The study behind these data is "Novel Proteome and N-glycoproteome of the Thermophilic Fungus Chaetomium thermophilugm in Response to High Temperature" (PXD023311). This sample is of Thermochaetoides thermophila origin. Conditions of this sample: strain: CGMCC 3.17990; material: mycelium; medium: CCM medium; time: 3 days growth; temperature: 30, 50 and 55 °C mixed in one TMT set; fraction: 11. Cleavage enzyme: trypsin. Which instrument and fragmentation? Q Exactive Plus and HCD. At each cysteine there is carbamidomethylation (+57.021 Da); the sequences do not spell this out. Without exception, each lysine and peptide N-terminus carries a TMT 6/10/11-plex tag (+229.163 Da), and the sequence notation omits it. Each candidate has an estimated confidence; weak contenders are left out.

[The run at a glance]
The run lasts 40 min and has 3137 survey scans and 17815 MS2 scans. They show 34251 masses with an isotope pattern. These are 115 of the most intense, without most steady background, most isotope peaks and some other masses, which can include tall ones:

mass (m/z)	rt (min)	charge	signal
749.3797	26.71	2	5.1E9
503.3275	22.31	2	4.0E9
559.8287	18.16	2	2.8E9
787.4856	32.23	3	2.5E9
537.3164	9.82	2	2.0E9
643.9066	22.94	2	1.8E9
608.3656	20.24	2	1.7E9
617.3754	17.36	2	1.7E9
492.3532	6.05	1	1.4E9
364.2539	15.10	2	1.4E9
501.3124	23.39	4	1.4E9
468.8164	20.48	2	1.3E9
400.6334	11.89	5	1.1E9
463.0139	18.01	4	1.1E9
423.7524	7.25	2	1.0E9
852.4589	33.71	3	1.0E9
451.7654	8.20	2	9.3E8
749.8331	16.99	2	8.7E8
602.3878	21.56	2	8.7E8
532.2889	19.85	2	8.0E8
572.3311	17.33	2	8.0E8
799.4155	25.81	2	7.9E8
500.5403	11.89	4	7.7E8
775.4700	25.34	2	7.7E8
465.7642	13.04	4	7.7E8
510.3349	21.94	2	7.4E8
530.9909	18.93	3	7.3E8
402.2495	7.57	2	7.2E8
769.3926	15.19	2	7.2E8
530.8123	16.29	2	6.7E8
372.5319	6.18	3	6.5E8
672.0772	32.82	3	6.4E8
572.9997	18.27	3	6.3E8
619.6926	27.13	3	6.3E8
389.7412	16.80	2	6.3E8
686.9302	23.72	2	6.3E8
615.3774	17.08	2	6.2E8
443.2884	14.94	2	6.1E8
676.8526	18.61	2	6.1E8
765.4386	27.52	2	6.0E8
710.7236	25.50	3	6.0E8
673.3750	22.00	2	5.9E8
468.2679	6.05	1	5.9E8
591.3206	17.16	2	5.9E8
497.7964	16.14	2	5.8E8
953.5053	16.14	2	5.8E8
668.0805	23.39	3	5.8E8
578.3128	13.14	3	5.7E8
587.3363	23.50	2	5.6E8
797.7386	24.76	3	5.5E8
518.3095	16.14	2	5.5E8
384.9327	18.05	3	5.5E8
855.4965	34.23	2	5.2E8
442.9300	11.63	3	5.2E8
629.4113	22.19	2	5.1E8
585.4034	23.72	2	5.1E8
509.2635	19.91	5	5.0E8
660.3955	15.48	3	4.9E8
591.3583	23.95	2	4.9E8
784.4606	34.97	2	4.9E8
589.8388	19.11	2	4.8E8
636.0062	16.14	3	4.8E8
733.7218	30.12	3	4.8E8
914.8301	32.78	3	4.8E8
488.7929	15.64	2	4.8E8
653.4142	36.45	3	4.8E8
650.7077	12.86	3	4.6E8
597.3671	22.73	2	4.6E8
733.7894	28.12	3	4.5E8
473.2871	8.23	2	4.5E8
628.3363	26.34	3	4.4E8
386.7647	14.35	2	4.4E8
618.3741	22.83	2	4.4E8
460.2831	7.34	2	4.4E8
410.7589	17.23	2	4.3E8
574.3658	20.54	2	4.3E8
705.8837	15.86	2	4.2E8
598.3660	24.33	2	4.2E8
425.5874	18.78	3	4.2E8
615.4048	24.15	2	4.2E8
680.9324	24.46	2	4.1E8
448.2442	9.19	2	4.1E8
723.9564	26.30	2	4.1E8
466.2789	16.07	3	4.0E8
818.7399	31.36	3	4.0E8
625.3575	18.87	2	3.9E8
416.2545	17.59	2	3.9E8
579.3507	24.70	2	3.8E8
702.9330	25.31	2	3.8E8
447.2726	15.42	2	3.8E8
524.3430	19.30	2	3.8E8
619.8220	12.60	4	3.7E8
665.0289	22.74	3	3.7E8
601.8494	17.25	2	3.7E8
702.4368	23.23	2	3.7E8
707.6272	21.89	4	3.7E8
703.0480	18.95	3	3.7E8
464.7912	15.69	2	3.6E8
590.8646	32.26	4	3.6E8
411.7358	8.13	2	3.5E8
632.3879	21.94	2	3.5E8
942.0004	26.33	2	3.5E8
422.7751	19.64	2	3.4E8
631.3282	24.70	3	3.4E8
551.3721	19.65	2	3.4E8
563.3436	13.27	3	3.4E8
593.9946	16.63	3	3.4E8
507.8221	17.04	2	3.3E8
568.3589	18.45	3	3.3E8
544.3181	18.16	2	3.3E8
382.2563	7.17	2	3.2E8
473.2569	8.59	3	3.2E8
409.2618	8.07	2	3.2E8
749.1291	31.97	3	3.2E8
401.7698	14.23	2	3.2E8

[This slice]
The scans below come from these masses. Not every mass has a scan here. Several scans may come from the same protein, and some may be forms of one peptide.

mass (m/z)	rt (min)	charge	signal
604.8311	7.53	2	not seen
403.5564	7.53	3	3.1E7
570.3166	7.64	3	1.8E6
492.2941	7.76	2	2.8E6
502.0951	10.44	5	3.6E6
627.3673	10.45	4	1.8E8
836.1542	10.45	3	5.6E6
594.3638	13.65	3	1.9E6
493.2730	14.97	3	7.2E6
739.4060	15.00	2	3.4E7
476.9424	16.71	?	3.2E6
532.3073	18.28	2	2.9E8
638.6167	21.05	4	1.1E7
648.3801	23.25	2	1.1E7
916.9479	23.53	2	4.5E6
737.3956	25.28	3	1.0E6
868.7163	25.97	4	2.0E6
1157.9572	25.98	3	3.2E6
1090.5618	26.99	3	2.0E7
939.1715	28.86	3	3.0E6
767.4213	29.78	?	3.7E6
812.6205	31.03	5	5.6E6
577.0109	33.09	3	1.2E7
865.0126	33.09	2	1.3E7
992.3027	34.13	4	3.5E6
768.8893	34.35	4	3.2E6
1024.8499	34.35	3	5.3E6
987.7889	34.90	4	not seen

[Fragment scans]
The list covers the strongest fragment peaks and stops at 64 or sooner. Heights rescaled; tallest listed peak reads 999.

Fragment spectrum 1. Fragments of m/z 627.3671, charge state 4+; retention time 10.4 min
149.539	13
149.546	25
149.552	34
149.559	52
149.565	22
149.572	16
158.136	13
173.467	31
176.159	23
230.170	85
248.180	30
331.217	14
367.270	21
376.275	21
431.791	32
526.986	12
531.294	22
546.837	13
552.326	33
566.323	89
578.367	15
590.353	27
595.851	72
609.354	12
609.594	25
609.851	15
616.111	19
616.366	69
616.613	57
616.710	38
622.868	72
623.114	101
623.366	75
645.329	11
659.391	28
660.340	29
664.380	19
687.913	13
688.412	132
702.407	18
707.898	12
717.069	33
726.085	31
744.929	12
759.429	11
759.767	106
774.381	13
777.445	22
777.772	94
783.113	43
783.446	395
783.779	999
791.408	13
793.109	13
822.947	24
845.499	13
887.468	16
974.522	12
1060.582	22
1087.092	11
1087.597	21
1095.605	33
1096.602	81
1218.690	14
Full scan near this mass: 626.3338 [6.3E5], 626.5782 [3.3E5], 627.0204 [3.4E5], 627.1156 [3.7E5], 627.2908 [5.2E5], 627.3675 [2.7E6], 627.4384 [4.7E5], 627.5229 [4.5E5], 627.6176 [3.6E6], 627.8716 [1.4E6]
Peak identities: tag ion 230.170, b1 331.217, y2^2 367.270, y1 376.275, y3^2 431.791, b3 531.294, y5^2 546.837, b6^2 566.323, y9^3 578.367, y6^2 590.353, parent-H2O^4 622.868, parent-NH3^4 623.114, parent-NH3^4 13C 623.366, y11^3 659.391, b4 660.340, b8^2 664.380, y8^2 688.412, y12^3 702.407, b9^2 707.898, y13^3 726.085, b5 774.381, b11^2 822.947, b12^2 887.468
Top hit: TAEENKPVSTEEKK
Reliability: 99%
Runners-up: none
From: peptidylprolyl isomerase (CTHT_0046150, G0S9J9, Chaetomium thermophilum)

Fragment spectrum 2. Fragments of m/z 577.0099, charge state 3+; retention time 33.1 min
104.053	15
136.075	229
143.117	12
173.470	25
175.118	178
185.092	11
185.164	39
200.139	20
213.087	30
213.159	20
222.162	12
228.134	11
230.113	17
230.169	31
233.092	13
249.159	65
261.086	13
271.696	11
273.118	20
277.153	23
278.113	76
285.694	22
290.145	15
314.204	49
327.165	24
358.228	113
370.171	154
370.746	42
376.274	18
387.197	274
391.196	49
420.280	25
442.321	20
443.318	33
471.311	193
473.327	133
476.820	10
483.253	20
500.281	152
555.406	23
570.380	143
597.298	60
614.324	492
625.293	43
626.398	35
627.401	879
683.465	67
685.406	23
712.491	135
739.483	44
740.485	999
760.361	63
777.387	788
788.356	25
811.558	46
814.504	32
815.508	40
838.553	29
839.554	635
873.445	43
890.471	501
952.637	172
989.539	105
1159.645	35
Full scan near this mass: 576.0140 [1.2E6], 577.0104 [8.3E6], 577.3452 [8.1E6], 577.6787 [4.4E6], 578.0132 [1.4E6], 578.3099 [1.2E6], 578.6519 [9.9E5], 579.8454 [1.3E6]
Peak identities: imm Y 136.075, y1 175.118, internal-PD-CO 185.092, internal-IV-CO 185.164, internal-NL-CO 200.139, internal-PD 213.087, internal-IV 213.159, internal-NL 228.134, tag ion 230.169, internal-LY-CO 249.159, y2-NH3 273.118, internal-LY 277.153, internal-YN 278.113, y2 290.145, b1 358.228, y3-NH3 370.171, y3 387.197, internal-LYN 391.196, a2 443.318, b2 471.311, y4-NH3 483.253, y4 500.281, b3 570.380, y5-NH3 597.298, y5 614.324, b4 627.401, a5 712.491, b5 740.485, y6-NH3 760.361, y6 777.387, a6 811.558, b6 839.554, y7-NH3 873.445, y7 890.471, b7 952.637, y8 989.539, y10 1159.645
Top hit: QIVGLVLYNLPDR
Reliability: 99%
Runners-up: none
From: Glucanase (CTHT_0042000, G0SAE6, Chaetomium thermophilum)

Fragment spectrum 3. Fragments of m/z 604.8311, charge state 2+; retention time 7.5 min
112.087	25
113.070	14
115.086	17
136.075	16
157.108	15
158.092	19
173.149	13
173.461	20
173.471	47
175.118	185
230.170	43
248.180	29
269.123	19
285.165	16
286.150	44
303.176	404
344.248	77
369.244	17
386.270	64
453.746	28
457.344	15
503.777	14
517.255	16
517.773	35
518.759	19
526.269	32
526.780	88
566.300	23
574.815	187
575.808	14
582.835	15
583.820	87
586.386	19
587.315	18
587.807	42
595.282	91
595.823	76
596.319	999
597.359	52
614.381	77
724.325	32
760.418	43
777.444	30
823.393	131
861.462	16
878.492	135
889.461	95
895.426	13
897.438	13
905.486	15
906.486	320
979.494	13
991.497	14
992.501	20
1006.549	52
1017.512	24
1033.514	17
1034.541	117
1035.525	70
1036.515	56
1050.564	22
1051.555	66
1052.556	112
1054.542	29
Peak identities: imm R-NH3 112.087, imm Y 136.075, y1-H2O 157.108, y1-NH3 158.092, y1 175.118, tag ion 230.170, y2-H2O 285.165, y2-NH3 286.150, y2 303.176, b1 386.270, b5^2 453.746, a2 457.344, b6^2 517.773, a3 586.386, y4 595.282, parent-H2O^2 595.823, parent-NH3^2 596.319, b3-NH3 597.359, b3 614.381, y5 724.325, b4-NH3 760.418, b4 777.444, y6 823.393, a5 878.492, b5-NH3 889.461, b5 906.486, a6 1006.549, b6-NH3 1017.512, b6 1034.541
Top hit: RVEYEQR
Reliability: 99%
Runners-up: none
From: J domain-containing protein (CTHT_0047810, G0SAU4, Chaetomium thermophilum)

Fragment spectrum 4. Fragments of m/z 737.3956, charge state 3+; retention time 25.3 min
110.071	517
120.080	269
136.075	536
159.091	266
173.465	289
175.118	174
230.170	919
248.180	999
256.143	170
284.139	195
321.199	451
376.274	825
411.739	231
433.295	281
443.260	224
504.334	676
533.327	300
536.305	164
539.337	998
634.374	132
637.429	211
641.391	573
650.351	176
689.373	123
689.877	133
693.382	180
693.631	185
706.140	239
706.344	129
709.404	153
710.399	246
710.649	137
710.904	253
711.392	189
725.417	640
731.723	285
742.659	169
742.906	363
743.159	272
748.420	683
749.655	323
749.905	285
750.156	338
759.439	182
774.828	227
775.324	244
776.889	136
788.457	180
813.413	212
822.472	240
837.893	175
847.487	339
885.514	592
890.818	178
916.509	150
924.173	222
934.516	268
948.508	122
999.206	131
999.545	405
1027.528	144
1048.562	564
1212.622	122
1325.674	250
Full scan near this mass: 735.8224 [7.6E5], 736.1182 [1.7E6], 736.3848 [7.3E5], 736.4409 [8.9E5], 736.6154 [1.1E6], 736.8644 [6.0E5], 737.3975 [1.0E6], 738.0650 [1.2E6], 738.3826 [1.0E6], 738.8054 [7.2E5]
Peak identities: nothing assigned
Top hit: unassigned

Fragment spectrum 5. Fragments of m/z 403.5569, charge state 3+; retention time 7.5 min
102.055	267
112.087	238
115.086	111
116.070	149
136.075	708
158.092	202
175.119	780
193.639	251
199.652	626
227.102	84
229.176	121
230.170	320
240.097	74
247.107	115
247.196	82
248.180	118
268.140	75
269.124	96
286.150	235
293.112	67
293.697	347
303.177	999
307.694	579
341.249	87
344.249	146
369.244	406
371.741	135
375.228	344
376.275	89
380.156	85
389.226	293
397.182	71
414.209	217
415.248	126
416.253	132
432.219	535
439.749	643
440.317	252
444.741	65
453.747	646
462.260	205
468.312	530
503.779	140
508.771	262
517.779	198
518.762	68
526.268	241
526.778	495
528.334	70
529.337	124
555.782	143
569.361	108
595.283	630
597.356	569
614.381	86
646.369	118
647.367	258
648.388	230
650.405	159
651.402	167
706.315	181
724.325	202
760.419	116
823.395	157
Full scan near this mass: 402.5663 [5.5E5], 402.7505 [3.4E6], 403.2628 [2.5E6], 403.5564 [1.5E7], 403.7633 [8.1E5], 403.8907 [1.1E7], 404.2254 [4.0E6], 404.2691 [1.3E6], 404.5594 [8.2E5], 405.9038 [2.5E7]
The same neutral mass as scan 3, at another charge and at about the same time. The peaks in common include that scan's b3, b5^2, b6^2, y1, y2, y4, y5 and y6.
Peak identities: imm E 102.055, imm R-NH3 112.087, imm Y 136.075, y1-NH3 158.092, y1 175.119, b1^2 193.639, tag ion 230.170, y2-NH3 286.150, internal-EY 293.112, y2 303.177, b3^2 307.694, b4^2 389.226, y3-H2O 414.209, y3 432.219, b5-H2O^2 444.741, b5^2 453.747, b2-NH3 468.312, b6-H2O^2 508.771, b6^2 517.779, y4 595.283, b3-NH3 597.356, b3 614.381, y5-H2O 706.315, y5 724.325, b4-NH3 760.419, y6 823.395
Top hit: RVEYEQR
Reliability: 99%
Runners-up: none
From: J domain-containing protein (CTHT_0047810, G0SAU4, Chaetomium thermophilum)

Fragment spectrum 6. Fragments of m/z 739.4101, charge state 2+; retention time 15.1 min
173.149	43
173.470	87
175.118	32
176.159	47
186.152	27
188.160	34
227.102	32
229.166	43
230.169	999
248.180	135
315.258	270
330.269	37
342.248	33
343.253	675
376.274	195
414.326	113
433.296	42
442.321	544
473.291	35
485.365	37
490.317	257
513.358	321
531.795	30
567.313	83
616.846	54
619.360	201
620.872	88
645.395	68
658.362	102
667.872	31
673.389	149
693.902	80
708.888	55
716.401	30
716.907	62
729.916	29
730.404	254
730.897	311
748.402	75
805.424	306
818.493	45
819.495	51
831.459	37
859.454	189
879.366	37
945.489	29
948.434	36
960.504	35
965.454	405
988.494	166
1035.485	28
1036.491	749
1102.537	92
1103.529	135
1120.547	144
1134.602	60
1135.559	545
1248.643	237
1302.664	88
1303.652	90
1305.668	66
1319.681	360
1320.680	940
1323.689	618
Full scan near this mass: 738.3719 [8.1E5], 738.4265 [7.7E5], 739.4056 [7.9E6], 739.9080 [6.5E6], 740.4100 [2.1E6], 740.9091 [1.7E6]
Peak identities: tag ion 230.169, a1 315.258, b1 343.253, y1 376.274, a2 414.326, b2 442.321, y2-NH3 473.291, a3 485.365, y2 490.317, b3 513.358, y3 619.360, a4 645.395, b4 673.389, b5 730.404, parent-NH3^2 730.897, y4 748.402, y5 805.424, a6 831.459, b6 859.454, y6-NH3 948.434, a7 960.504, y6 965.454, b7 988.494, y7 1036.491, b8 1102.537, y8 1135.559
Top hit: LVACGEENK
Reliability: 90%
Runners-up: none
From: Putative heme binding protein (CTHT_0035090, G0S6P2, Chaetomium thermophilum)

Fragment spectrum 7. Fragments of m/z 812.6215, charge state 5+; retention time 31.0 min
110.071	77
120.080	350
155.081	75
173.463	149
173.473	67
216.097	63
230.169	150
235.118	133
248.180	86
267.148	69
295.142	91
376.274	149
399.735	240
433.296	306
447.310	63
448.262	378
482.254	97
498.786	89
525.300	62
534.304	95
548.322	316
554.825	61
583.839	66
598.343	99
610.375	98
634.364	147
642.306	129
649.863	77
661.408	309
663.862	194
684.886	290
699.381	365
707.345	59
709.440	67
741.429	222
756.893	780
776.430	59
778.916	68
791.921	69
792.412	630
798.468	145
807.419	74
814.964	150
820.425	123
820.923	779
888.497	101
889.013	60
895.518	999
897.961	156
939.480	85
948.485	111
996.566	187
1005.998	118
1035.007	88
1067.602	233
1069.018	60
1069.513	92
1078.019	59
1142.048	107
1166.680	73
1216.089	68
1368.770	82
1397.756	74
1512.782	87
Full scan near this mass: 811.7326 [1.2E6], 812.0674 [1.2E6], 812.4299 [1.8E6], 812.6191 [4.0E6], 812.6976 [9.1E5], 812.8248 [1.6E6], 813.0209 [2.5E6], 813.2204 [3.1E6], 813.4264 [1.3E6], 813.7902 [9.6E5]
Peak identities: imm H 110.071, imm F 120.080, internal-GP 155.081, internal-TN 216.097, tag ion 230.169, internal-PH 235.118, internal-FF-CO 267.148, internal-FF 295.142, y1 376.274, y5^2 399.735, y2 433.296, y6^2 448.262, b2 482.254, y7^2 498.786, y8-H2O^2 525.300, y8^2 534.304, y3 548.322, b7^2 554.825, y9^2 583.839, b8^2 598.343, y10^2 634.364, y4 661.408, b9^2 663.862, y11^2 684.886, b10^2 699.381, y12^2 741.429, b11^2 756.893, b12^2 792.412, y5 798.468, y13^2 814.964, b13^2 820.923, y14^2 888.497, y6 895.518, b15^2 897.961, b16-H2O^2 939.480, b16^2 948.485, y7 996.566, y8 1067.602, b19-NH3^2 1069.018, b19-NH3^2 13C 1069.513, y9 1166.680, y11 1368.770, b10 1397.756, b11 1512.782
Top hit: HDRPFLLSMAN[+0.9840]AGPGTNGSQFFITTVATPHLDGK picked at isotope +2
Reliability: 90%
Runners-up: none
From: peptidylprolyl isomerase (CTHT_0046150, G0S9J9, Chaetomium thermophilum)

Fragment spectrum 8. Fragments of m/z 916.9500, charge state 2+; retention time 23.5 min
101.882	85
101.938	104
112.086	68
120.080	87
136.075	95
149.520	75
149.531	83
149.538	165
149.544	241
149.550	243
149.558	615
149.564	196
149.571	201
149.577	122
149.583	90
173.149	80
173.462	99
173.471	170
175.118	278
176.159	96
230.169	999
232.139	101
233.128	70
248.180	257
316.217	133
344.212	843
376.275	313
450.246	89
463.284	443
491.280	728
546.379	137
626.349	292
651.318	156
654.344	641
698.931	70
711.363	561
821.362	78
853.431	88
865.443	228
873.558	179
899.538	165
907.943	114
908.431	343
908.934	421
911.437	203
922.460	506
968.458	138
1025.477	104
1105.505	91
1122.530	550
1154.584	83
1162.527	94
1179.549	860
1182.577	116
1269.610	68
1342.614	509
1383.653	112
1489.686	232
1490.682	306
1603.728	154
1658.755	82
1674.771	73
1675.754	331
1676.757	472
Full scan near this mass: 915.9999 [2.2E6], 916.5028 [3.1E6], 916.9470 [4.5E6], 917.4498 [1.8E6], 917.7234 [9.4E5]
Peak identities: imm R-NH3 112.086, imm F 120.080, imm Y 136.075, y1 175.118, tag ion 230.169, y2 232.139, a1 316.217, b1 344.212, y4 450.246, a2 463.284, b2 491.280, a3 626.349, y6 651.318, b3 654.344, b4 711.363, b6 865.443, parent-H2O^2 907.943, parent-NH3^2 908.431, parent-NH3^2 13C 908.934, y8 911.437, b7 922.460, y9 968.458, y10 1025.477, y11-NH3 1105.505, y11 1122.530, a9 1154.584, y12-NH3 1162.527, y12 1179.549, b9 1182.577, b10 1269.610, y13 1342.614, b11 1383.653, y14 1489.686, y14 13C 1490.682
Top hit: NFYGPGGPYSNFAGR
Reliability: 99%
Runners-up: none
From: Putative heme binding protein (CTHT_0035090, G0S6P2, Chaetomium thermophilum)

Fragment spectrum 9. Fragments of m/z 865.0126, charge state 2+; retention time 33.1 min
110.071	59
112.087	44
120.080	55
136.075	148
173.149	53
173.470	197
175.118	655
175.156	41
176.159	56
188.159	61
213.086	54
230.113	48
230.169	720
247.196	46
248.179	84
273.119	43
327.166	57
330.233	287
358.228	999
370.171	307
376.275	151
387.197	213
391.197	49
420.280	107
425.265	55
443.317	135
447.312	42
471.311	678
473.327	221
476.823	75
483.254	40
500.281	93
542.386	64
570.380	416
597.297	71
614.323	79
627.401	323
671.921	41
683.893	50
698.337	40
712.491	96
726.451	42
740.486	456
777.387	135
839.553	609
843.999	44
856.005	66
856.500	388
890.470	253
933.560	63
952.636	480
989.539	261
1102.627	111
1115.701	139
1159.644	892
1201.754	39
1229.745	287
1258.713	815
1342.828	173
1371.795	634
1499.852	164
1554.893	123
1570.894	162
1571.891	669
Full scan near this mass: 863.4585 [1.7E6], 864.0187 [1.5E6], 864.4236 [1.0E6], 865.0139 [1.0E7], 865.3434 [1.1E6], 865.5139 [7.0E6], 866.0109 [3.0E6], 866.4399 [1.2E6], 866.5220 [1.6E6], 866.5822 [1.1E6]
Same neutral mass as scan 2, at another charge and at about the same time. The peaks in common include that scan's y1, y3, y4, y5, y6, y7, y8 and y10.
Peak identities: imm R-NH3 112.087, imm Y 136.075, y1 175.118, internal-PD 213.086, tag ion 230.169, y2-NH3 273.119, a1 330.233, b1 358.228, y3-NH3 370.171, y3 387.197, internal-LYN 391.197, a2 443.317, b2 471.311, y4-NH3 483.254, y4 500.281, a3 542.386, b3 570.380, y5-NH3 597.297, y5 614.323, b4 627.401, a5 712.491, b5 740.486, y6 777.387, b6 839.553, parent-H2O^2 856.005, parent-NH3^2 856.500, y7 890.470, b7 952.636, y8 989.539, y9 1102.627, b8 1115.701, y10 1159.644, a9 1201.754, b9 1229.745, y11 1258.713, b10 1342.828, y12 1371.795, b12 1554.893
Top hit: QIVGLVLYNLPDR
Reliability: 99%
Runners-up: none
From: Glucanase (CTHT_0042000, G0SAE6, Chaetomium thermophilum)

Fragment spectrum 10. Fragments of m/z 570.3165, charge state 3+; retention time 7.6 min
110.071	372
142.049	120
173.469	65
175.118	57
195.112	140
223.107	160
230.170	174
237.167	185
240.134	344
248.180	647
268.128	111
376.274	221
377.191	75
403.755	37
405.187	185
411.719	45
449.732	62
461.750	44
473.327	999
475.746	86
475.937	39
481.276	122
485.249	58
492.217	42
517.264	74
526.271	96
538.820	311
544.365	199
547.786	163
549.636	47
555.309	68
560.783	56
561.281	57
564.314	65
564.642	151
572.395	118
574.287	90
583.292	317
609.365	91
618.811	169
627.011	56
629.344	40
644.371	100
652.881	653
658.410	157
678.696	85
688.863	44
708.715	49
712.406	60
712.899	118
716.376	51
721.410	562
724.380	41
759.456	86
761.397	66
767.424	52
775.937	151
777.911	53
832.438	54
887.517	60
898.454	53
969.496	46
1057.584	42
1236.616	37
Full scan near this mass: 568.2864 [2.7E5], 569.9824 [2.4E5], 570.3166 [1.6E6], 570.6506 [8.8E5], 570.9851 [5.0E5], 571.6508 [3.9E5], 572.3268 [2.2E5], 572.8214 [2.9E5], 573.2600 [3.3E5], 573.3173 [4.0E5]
Peak identities: nothing assigned
Top hit: unidentified

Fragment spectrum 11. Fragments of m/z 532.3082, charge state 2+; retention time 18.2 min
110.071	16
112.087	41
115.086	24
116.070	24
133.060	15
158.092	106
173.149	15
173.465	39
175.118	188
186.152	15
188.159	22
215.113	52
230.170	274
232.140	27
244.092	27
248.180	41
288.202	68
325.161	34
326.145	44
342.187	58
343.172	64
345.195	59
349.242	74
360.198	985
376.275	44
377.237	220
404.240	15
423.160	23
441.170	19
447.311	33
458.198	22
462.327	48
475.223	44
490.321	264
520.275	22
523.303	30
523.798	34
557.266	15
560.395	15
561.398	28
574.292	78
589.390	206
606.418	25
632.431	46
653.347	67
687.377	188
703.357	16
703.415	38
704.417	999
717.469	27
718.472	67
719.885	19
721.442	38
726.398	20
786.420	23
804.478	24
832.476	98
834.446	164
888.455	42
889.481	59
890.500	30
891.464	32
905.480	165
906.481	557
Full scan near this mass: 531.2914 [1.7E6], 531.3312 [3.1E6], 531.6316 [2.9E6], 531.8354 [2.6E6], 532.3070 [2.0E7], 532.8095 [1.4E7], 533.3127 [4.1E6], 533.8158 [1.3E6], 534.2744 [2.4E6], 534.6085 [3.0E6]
Peak identities: imm R-NH3 112.087, y1-NH3 158.092, y1 175.118, y2-NH3 215.113, tag ion 230.170, y2 232.140, internal-DQ 244.092, y3-H2O 342.187, y3-NH3 343.172, a1 349.242, y3 360.198, b1 377.237, y4-NH3 458.198, a2 462.327, y4 475.223, b2 490.321, parent-H2O^2 523.303, parent-NH3^2 523.798, y5-NH3 557.266, a3 561.398, y5 574.292, b3 589.390, y6 687.377, b4 704.417, a5 804.478, b5 832.476
Top hit: FIVDQGR
Reliability: 99%
Runners-up: none
From: Glucanase (CTHT_0042000, G0SAE6, Chaetomium thermophilum)

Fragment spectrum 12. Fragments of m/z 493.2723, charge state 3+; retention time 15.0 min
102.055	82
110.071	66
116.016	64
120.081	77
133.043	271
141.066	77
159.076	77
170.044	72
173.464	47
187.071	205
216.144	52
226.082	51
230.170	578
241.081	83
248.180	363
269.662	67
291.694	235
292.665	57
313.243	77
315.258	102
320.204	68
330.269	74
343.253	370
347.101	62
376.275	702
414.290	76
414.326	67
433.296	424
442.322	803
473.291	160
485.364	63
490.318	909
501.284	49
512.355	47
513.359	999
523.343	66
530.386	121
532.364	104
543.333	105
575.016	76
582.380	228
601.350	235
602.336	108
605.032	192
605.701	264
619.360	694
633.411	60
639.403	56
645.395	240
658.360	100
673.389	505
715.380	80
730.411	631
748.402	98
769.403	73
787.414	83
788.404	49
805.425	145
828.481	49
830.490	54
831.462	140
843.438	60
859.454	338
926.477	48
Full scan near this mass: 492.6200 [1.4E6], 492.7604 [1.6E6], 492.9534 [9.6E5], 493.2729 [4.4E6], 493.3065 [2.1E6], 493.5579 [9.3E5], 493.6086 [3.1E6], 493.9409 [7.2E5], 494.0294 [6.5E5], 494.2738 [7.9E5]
Same neutral mass as scan 6, at another charge and at about the same time. Shared peaks include scan 6's b4, b5, b6, y1, y2, y3, y4 and y5.
Peak identities: imm E 102.055, imm C(cam) 133.043, internal-GE-CO 159.076, internal-GE 187.071, tag ion 230.170, a1 315.258, b1 343.253, internal-CGE 347.101, y1 376.275, a2 414.326, b2 442.322, y2-NH3 473.291, a3 485.364, y2 490.318, b3 513.359, y3-H2O 601.350, y3-NH3 602.336, y3 619.360, a4 645.395, b4 673.389, b5 730.411, y4 748.402, y5-H2O 787.414, y5-NH3 788.404, y5 805.425, a6 831.462, b6 859.454
Top hit: LVACGEENK
Reliability: 99%
Runners-up: none
From: Putative heme binding protein (CTHT_0035090, G0S6P2, Chaetomium thermophilum)

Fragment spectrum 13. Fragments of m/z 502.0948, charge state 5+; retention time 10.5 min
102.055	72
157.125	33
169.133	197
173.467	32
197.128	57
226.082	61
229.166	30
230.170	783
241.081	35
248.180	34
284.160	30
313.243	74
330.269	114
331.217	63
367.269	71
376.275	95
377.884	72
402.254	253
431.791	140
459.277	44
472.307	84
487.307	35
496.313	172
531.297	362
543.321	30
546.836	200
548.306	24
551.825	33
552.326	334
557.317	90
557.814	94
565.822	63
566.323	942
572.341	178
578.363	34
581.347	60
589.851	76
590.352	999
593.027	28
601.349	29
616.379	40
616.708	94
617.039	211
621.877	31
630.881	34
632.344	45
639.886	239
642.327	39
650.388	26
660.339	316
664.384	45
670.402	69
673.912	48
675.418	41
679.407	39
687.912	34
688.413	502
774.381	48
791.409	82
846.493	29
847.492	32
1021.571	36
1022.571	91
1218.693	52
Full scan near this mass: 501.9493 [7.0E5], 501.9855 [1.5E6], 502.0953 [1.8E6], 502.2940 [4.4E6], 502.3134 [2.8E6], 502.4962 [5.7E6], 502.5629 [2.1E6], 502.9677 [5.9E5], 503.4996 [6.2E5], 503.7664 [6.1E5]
Same neutral mass as scan 1, in a different charge state and at about the same time. Recurring here: scan 1's b8^2, y1, y2^2, y3^2, y5^2, y6^2, y8^2 and y9^3.
Peak identities: imm E 102.055, internal-PV-CO 169.133, internal-PV 197.128, tag ion 230.170, internal-PVS 284.160, b1 331.217, y2^2 367.269, y1 376.275, b2 402.254, y3^2 431.791, y8^3 459.277, internal-NK 472.307, y4-H2O^2 487.307, y4^2 496.313, b3 531.297, y5^2 546.836, b6-H2O^2 557.317, b6-NH3^2 557.814, b6^2 566.323, y9^3 578.363, y6-H2O^2 581.347, y6^2 590.352, internal-ENK 601.349, y10^3 616.379, y7-H2O^2 630.881, a4 632.344, y7^2 639.886, b4-H2O 642.327, b4 660.339, b8^2 664.384, y8-H2O^2 679.407, y8^2 688.413, b5 774.381
Top hit: TAEENKPVSTEEKK
Reliability: 99%
Runners-up: none
From: peptidylprolyl isomerase (CTHT_0046150, G0S9J9, Chaetomium thermophilum)

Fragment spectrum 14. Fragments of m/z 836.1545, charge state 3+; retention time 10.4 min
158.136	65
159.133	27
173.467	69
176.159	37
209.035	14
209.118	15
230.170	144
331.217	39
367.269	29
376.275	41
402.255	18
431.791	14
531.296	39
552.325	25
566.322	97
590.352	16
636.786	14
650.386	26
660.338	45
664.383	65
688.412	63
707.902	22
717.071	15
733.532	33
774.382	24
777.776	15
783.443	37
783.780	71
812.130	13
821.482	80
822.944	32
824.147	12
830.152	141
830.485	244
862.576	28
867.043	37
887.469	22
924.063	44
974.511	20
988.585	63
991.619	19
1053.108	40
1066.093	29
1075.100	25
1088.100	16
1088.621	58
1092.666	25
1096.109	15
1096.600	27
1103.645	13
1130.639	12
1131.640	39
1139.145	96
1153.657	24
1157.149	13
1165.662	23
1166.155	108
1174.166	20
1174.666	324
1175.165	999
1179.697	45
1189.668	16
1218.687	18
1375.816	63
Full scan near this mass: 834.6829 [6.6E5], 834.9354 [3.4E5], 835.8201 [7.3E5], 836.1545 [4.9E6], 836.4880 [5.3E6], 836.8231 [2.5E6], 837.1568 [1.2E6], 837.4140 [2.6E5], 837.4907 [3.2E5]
The same neutral mass as scan 1, in a different charge state and at about the same time. Shared peaks include scan 1's b9^2, b11^2, b12^2, y1, y2^2, y3^2, y6^2 and y8^2.
Peak identities: tag ion 230.170, b1 331.217, y2^2 367.269, y1 376.275, b2 402.255, y3^2 431.791, b3 531.296, b6^2 566.322, y6^2 590.352, b4 660.338, b8^2 664.383, y8^2 688.412, b9^2 707.902, y2 733.532, b5 774.382, b11^2 822.944, parent-H2O^3 830.152, parent-NH3^3 830.485, y3 862.576, y9^2 867.043, b12^2 887.469, y10^2 924.063, y11^2 988.585, y4 991.619, y12^2 1053.108, b13^2 1066.093, y13^2 1088.621, y5 1092.666, a6 1103.645, b6 1131.640, y6 1179.697, y8 1375.816
Top hit: TAEENKPVSTEEKK
Reliability: 99%
Runners-up: none
From: peptidylprolyl isomerase (CTHT_0046150, G0S9J9, Chaetomium thermophilum)

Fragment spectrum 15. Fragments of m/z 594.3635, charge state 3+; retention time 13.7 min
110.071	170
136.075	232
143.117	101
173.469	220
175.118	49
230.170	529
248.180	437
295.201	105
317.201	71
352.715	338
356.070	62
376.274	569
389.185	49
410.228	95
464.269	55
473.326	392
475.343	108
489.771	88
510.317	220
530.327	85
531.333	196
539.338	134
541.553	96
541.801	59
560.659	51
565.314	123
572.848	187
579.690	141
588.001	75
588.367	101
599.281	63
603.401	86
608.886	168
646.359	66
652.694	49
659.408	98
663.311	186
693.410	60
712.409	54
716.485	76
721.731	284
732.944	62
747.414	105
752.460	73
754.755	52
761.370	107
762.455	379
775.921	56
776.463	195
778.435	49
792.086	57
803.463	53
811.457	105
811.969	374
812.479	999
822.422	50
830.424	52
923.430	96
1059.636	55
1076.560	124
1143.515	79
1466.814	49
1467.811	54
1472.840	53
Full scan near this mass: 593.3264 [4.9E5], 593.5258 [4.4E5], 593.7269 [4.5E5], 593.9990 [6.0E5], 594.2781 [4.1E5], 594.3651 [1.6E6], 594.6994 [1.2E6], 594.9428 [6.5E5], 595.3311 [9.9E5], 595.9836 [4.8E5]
Peak identities: tag ion 230.170, b1 317.201, y1 376.274, b2 464.269, b5^2 510.317, b3 565.314, y7^2 608.886, y8^2 659.408, y9^2 732.944, y5 762.455
Top hit: SFTPKPSTTK
Reliability: 99%
Runners-up: none
From: Glucanase (CTHT_0042000, G0SAE6, Chaetomium thermophilum)

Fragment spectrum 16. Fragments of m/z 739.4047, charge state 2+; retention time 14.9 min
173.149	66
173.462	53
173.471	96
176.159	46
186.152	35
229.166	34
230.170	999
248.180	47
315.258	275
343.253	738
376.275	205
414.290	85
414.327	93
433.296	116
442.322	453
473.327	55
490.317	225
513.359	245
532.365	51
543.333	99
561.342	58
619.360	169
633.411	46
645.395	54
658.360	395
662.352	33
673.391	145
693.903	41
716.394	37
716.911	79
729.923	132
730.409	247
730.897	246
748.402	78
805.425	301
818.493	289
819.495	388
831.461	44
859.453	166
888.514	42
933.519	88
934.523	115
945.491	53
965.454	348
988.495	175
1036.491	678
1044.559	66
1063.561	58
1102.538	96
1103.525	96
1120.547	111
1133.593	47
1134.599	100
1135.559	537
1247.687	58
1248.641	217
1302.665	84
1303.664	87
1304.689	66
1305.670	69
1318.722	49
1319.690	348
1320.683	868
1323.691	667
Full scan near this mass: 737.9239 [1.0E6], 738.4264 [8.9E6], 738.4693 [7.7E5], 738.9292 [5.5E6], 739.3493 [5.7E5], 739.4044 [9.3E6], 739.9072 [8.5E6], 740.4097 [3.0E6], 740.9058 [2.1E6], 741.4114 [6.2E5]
The same neutral mass as scan 12, at another charge and at about the same time. The peaks in common include that scan's b4, b5, b6, y1, y2, y3, y4 and y5.
Peak identities: tag ion 230.170, a1 315.258, b1 343.253, y1 376.275, a2 414.327, b2 442.322, y2 490.317, b3 513.359, y3 619.360, a4 645.395, b4 673.391, b5 730.409, parent-NH3^2 730.897, y4 748.402, y5 805.425, a6 831.461, b6 859.453, y6 965.454, b7 988.495, y7 1036.491, b8 1102.538, y8 1135.559
Top hit: LVACGEENK
Reliability: 99%
Runners-up: none
From: Putative heme binding protein (CTHT_0035090, G0S6P2, Chaetomium thermophilum)

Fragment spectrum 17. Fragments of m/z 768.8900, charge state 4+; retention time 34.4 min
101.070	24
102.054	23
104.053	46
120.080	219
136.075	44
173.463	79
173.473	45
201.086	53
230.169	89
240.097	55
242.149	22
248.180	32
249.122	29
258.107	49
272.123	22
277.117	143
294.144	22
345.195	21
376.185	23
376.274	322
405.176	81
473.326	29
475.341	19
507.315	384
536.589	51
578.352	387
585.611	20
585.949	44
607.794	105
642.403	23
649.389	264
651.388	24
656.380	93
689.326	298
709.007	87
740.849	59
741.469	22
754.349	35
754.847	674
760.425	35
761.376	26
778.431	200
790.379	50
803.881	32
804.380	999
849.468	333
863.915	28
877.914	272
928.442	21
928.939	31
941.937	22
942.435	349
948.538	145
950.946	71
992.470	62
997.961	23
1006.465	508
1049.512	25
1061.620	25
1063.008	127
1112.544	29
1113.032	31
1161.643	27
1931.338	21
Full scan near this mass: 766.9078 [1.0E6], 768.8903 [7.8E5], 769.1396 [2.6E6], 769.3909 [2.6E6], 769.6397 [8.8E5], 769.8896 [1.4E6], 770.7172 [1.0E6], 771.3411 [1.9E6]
Peak identities: imm Q 101.070, imm E 102.054, imm M 104.053, imm F 120.080, imm Y 136.075, internal-AE 201.086, tag ion 230.169, internal-EQ-H2O 240.097, internal-QL 242.149, internal-FE-CO 249.122, internal-EQ 258.107, internal-AEA 272.123, internal-FE 277.117, internal-VFE 376.185, y1 376.274, internal-FEQ 405.176, y2 507.315, y3 578.352, b9^2 607.794, y4 649.389, b10^2 689.326, b11^2 754.847, y5-H2O 760.425, y5 778.431, b12^2 804.380, y6 849.468, b13^2 877.914, b14^2 942.435, y7 948.538, b15^2 1006.465, y8 1061.620, b16^2 1063.008, b17^2 1112.544
Top hit: RTPEEEGGEYMVFEQLVAEAAMK
Reliability: 99%
Runners-up: none
From: J domain-containing protein (CTHT_0047810, G0SAU4, Chaetomium thermophilum)

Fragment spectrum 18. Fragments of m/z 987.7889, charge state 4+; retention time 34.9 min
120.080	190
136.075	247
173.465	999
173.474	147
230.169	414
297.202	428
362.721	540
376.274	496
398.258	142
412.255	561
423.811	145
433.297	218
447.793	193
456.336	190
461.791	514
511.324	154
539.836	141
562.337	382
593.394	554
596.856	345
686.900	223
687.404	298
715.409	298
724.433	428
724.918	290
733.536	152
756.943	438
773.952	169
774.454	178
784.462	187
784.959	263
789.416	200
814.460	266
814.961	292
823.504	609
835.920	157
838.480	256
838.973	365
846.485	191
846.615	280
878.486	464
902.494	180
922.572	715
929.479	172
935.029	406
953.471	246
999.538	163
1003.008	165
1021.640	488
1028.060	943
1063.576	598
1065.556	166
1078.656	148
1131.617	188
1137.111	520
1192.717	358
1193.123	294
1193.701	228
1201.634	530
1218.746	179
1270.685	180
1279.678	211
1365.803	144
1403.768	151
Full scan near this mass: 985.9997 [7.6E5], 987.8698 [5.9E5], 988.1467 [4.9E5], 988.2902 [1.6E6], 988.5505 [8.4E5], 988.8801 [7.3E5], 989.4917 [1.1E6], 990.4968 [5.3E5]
Peak identities: imm F 120.080, tag ion 230.169, b3^2 297.202, b4^2 362.721, y1 376.274, b5^2 412.255, y3^2 423.811, b2 456.336, b6^2 461.791, b7^2 511.324, b8^2 539.836, b3 593.394, b10^2 596.856, b12-H2O^2 686.900, b12-H2O^2 13C 687.404, b13-H2O^2 715.409, b4 724.433, y2 733.536, y8^2 756.943, b14^2 773.952, b14^2 13C 774.454, y9^2 814.460, y9^2 13C 814.961, b5 823.504, b15^2 838.480, y3 846.615, y10^2 878.486, b6 922.572, y11^2 935.029, y12^2 999.538, b7 1021.640, y13^2 1028.060, y14^2 1063.576, b8 1078.656, y15^2 1137.111, y16-NH3^2 1193.123, y16^2 1201.634, y6 1218.746, y18-H2O^2 1270.685, y18^2 1279.678, y7 1365.803
Top hit: LLHMVVVGGGPTGVEFAGELQDFFQEDIKK
Reliability: 99%
Runners-up: none
From: NADH:ubiquinone reductase (non-electrogenic) (CTHT_0027180, G0S6X2, Chaetomium thermophilum)

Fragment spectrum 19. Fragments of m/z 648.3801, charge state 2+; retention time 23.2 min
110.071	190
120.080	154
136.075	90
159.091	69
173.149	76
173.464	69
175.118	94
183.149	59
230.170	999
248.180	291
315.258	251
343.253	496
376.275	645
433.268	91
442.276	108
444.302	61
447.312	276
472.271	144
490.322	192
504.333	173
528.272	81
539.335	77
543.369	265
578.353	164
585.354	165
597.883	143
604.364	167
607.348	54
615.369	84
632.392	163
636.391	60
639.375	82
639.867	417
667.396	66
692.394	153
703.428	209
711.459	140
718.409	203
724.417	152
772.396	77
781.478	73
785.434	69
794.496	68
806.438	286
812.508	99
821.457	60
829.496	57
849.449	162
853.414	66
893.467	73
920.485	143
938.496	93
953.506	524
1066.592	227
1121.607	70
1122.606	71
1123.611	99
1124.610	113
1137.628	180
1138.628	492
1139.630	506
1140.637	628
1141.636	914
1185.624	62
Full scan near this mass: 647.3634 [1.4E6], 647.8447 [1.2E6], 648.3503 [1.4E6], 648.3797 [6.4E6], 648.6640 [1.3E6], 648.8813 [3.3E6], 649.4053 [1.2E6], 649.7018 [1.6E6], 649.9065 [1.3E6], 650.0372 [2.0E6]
Peak identities: imm F 120.080, tag ion 230.170, a1 315.258, b1 343.253, y1 376.275, y2 447.312, b2 490.322, y3 578.353, b3 604.364, parent-H2O^2 639.375, parent-NH3^2 639.867, y4 692.394, b4 718.409, y5 806.438, a5 821.457, b5 849.449, b6 920.485, y6 953.506
Top hit: LFNNMAK
Reliability: 99%
Runners-up: none
From: NADH:ubiquinone reductase (non-electrogenic) (CTHT_0027180, G0S6X2, Chaetomium thermophilum)

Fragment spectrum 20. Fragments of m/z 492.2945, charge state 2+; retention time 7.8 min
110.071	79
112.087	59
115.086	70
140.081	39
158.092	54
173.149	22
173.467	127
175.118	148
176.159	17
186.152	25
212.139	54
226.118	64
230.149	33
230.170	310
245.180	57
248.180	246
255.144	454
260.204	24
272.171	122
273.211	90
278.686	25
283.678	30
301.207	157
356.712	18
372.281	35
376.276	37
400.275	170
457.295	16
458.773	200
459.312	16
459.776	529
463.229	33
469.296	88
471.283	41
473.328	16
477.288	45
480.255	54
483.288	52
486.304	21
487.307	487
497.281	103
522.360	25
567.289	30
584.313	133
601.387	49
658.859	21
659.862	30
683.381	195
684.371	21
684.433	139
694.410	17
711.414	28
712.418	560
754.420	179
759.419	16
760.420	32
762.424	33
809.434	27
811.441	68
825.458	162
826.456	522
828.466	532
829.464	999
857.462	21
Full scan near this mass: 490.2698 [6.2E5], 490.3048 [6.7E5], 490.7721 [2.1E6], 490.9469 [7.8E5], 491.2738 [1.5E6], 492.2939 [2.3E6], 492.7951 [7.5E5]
Peak identities: imm R-NH3 112.087, y1-NH3 158.092, y1 175.118, tag ion 230.170, y2-NH3 255.144, y2 272.171, a1 273.211, b1 301.207, a2 372.281, b2 400.275, a3 459.312, b3-H2O 469.296, y4-NH3 480.255, parent-H2O^2 483.288, b3 487.307, y4 497.281, y5-NH3 567.289, y5 584.313, y6 683.381, b5-H2O 694.410, b5 712.418
Top hit: AVSPQPR
Reliability: 98%
Runners-up: none
From: Uncharacterized protein (CTHT_0014030, G0S1L5, Chaetomium thermophilum)

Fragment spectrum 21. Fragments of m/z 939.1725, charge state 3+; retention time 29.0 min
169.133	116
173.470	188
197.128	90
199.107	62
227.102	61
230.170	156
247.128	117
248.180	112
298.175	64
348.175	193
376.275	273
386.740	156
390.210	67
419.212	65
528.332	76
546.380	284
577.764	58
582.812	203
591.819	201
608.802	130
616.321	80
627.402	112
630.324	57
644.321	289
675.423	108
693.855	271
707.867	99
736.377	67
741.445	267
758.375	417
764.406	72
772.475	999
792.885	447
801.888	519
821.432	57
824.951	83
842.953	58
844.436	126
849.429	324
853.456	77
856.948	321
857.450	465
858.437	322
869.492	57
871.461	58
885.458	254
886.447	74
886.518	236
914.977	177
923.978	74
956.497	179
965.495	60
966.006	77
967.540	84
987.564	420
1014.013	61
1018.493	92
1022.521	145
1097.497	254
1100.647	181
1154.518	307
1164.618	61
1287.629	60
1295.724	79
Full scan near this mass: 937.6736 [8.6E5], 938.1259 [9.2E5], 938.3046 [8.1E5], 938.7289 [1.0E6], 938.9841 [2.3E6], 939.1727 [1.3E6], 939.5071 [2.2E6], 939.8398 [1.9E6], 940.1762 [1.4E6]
Peak identities: internal-PT 199.107, internal-PE 227.102, tag ion 230.170, y1 376.275, y5^2 386.740, y3 546.380, b9^2 608.802, b3 616.321, b10^2 644.321, y4 675.423, b11^2 693.855, b12^2 758.375, y5 772.475, b13-H2O^2 792.885, b13^2 801.888, b5 844.436, b14-H2O^2 849.429, b14^2 858.437, y6-NH3 869.492, y6 886.518, b15^2 914.977, b16-H2O^2 956.497, b16^2 965.495, y7 987.564, b17-NH3^2 1014.013, b7 1018.493, b17^2 1022.521, y8 1100.647, b10 1287.629
Top hit: RDDEVSSPTAVESLLTNPEGLK
Reliability: 99%
Runners-up: none
From: Uncharacterized protein (CTHT_0014030, G0S1L5, Chaetomium thermophilum)

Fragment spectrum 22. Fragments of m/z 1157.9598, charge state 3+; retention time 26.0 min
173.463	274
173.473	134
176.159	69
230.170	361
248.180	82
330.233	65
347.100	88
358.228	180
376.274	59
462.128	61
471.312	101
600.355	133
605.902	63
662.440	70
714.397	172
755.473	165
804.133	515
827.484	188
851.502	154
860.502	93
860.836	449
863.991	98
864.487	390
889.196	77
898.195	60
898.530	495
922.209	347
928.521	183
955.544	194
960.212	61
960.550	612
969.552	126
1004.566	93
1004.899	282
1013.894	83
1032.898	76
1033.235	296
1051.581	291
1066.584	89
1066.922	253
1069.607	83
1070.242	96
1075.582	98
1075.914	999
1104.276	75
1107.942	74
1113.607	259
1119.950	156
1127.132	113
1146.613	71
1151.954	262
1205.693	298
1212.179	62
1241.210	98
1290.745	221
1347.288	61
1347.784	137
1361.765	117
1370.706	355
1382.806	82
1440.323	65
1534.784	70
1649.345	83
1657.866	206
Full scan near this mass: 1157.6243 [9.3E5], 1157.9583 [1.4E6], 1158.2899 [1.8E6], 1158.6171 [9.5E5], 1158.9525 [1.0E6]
Peak identities: tag ion 230.170, a1 330.233, internal-ADC 347.100, b1 358.228, internal-DCGE 462.128, b2 471.312, b3 600.355, b4 714.397, b5 827.484, b11^2 864.487, b6 955.544, b13-H2O^2 960.550, b13^2 969.552, y15^2 1051.581, parent-H2O^3 1151.954, b15^2 1205.693, b16^2 1241.210, b17^2 1290.745, b18^2 1347.288, b18^2 13C 1347.784, b10 1370.706, b19^2 1382.806, b20^2 1440.323
Top hit: QIENLQTQADKPIKDAVIADCGELD
Reliability: 99%
Runners-up: none
From: peptidylprolyl isomerase (CTHT_0046150, G0S9J9, Chaetomium thermophilum)

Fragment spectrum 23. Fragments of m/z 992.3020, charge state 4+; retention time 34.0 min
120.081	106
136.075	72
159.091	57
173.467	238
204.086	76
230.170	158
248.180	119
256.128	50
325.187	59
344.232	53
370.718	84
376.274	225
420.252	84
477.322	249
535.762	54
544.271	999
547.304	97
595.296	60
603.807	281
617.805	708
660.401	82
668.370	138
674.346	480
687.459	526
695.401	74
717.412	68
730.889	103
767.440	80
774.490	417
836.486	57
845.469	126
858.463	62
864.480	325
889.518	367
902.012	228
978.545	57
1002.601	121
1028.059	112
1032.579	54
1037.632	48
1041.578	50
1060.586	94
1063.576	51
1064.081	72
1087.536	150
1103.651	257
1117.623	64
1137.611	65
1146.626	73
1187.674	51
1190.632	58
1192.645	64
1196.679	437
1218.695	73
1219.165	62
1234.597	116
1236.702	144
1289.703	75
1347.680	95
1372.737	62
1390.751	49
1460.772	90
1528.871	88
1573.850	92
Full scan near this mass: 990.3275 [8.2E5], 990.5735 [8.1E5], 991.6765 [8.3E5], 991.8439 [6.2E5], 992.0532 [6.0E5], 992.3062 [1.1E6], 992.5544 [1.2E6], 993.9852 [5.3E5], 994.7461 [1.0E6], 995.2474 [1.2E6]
Peak identities: imm F 120.081, tag ion 230.170, b4^2 370.718, y1 376.274, b5^2 420.252, y13^2 1028.059, b7 1037.632, y14^2 1063.576, y14^2 13C 1064.081
Top hit: LLHM[+15.9949]VVVGGGPTGVEFAGELQDFFQEDIKK picked at isotope +2
Reliability: 45%
Runners-up: none
From: NADH:ubiquinone reductase (non-electrogenic) (CTHT_0027180, G0S6X2, Chaetomium thermophilum), if the peptide is right

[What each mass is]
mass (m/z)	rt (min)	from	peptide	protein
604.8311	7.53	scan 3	RVEYEQR	J domain-containing protein (G0SAU4)
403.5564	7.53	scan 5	RVEYEQR	J domain-containing protein (G0SAU4)
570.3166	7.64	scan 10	unknown	-
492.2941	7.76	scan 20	AVSPQPR	Uncharacterized protein (G0S1L5)
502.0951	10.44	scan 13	TAEENKPVSTEEKK	peptidylprolyl isomerase (G0S9J9)
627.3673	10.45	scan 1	TAEENKPVSTEEKK	peptidylprolyl isomerase (G0S9J9)
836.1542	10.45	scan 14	TAEENKPVSTEEKK	peptidylprolyl isomerase (G0S9J9)
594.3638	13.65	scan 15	SFTPKPSTTK	Glucanase (G0SAE6)
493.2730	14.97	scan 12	LVACGEENK	Putative heme binding protein (G0S6P2)
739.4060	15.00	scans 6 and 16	LVACGEENK	Putative heme binding protein (G0S6P2)
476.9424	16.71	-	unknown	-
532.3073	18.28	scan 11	FIVDQGR	Glucanase (G0SAE6)
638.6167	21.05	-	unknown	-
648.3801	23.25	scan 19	LFNNMAK	NADH:ubiquinone reductase (non-electrogenic) (G0S6X2)
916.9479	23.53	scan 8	NFYGPGGPYSNFAGR	Putative heme binding protein (G0S6P2)
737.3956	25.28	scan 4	unknown	-
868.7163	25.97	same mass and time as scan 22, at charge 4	QIENLQTQADKPIKDAVIADCGELD	peptidylprolyl isomerase (G0S9J9)
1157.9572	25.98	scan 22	QIENLQTQADKPIKDAVIADCGELD	peptidylprolyl isomerase (G0S9J9)
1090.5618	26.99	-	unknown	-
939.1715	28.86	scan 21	RDDEVSSPTAVESLLTNPEGLK	Uncharacterized protein (G0S1L5)
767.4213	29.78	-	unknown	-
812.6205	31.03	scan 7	HDRPFLLSMAN[+0.9840]AGPGTNGSQFFITTVATPHLDGK picked at isotope +2	peptidylprolyl isomerase (G0S9J9)
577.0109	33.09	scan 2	QIVGLVLYNLPDR	Glucanase (G0SAE6)
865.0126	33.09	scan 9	QIVGLVLYNLPDR	Glucanase (G0SAE6)
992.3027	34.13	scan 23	LLHM[+15.9949]VVVGGGPTGVEFAGELQDFFQEDIKK picked at isotope +2 (only a guess)	NADH:ubiquinone reductase (non-electrogenic) (G0S6X2), if the peptide is right
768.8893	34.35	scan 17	RTPEEEGGEYMVFEQLVAEAAMK	J domain-containing protein (G0SAU4)
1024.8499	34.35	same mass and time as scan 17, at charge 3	RTPEEEGGEYMVFEQLVAEAAMK	J domain-containing protein (G0SAU4)
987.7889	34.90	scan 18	LLHMVVVGGGPTGVEFAGELQDFFQEDIKK	NADH:ubiquinone reductase (non-electrogenic) (G0S6X2)

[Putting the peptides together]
- Scans 1, 7, 13, 14 and 22: 3 peptides of peptidylprolyl isomerase (CTHT_0046150, G0S9J9, Chaetomium thermophilum). These scans cover residues 2-15, 113-146 and 162-186 of its 382 residues.
- Scans 2, 9, 11 and 15: 3 peptides of Glucanase (CTHT_0042000, G0SAE6, Chaetomium thermophilum). These scans cover residues 22-31, 110-122 and 297-303 of its 384 residues.
- Scans 3, 5 and 17: 2 peptides of J domain-containing protein (CTHT_0047810, G0SAU4, Chaetomium thermophilum). These scans cover residues 369-375 and 433-455 of its 510 residues.
- Scans 6, 8, 12 and 16: 2 peptides of Putative heme binding protein (CTHT_0035090, G0S6P2, Chaetomium thermophilum). These scans cover residues 94-108 and 163-171 of its 171 residues.
- Scans 18 and 19: 2 peptides of NADH:ubiquinone reductase (non-electrogenic) (CTHT_0027180, G0S6X2, Chaetomium thermophilum). These scans cover residues 279-308 and 457-463 of its 580 residues. Scan 23 may belong here too.
- Scans 20 and 21: 2 peptides of Uncharacterized protein (CTHT_0014030, G0S1L5, Chaetomium thermophilum). These scans cover residues 33-54 and 60-66 of its 493 residues.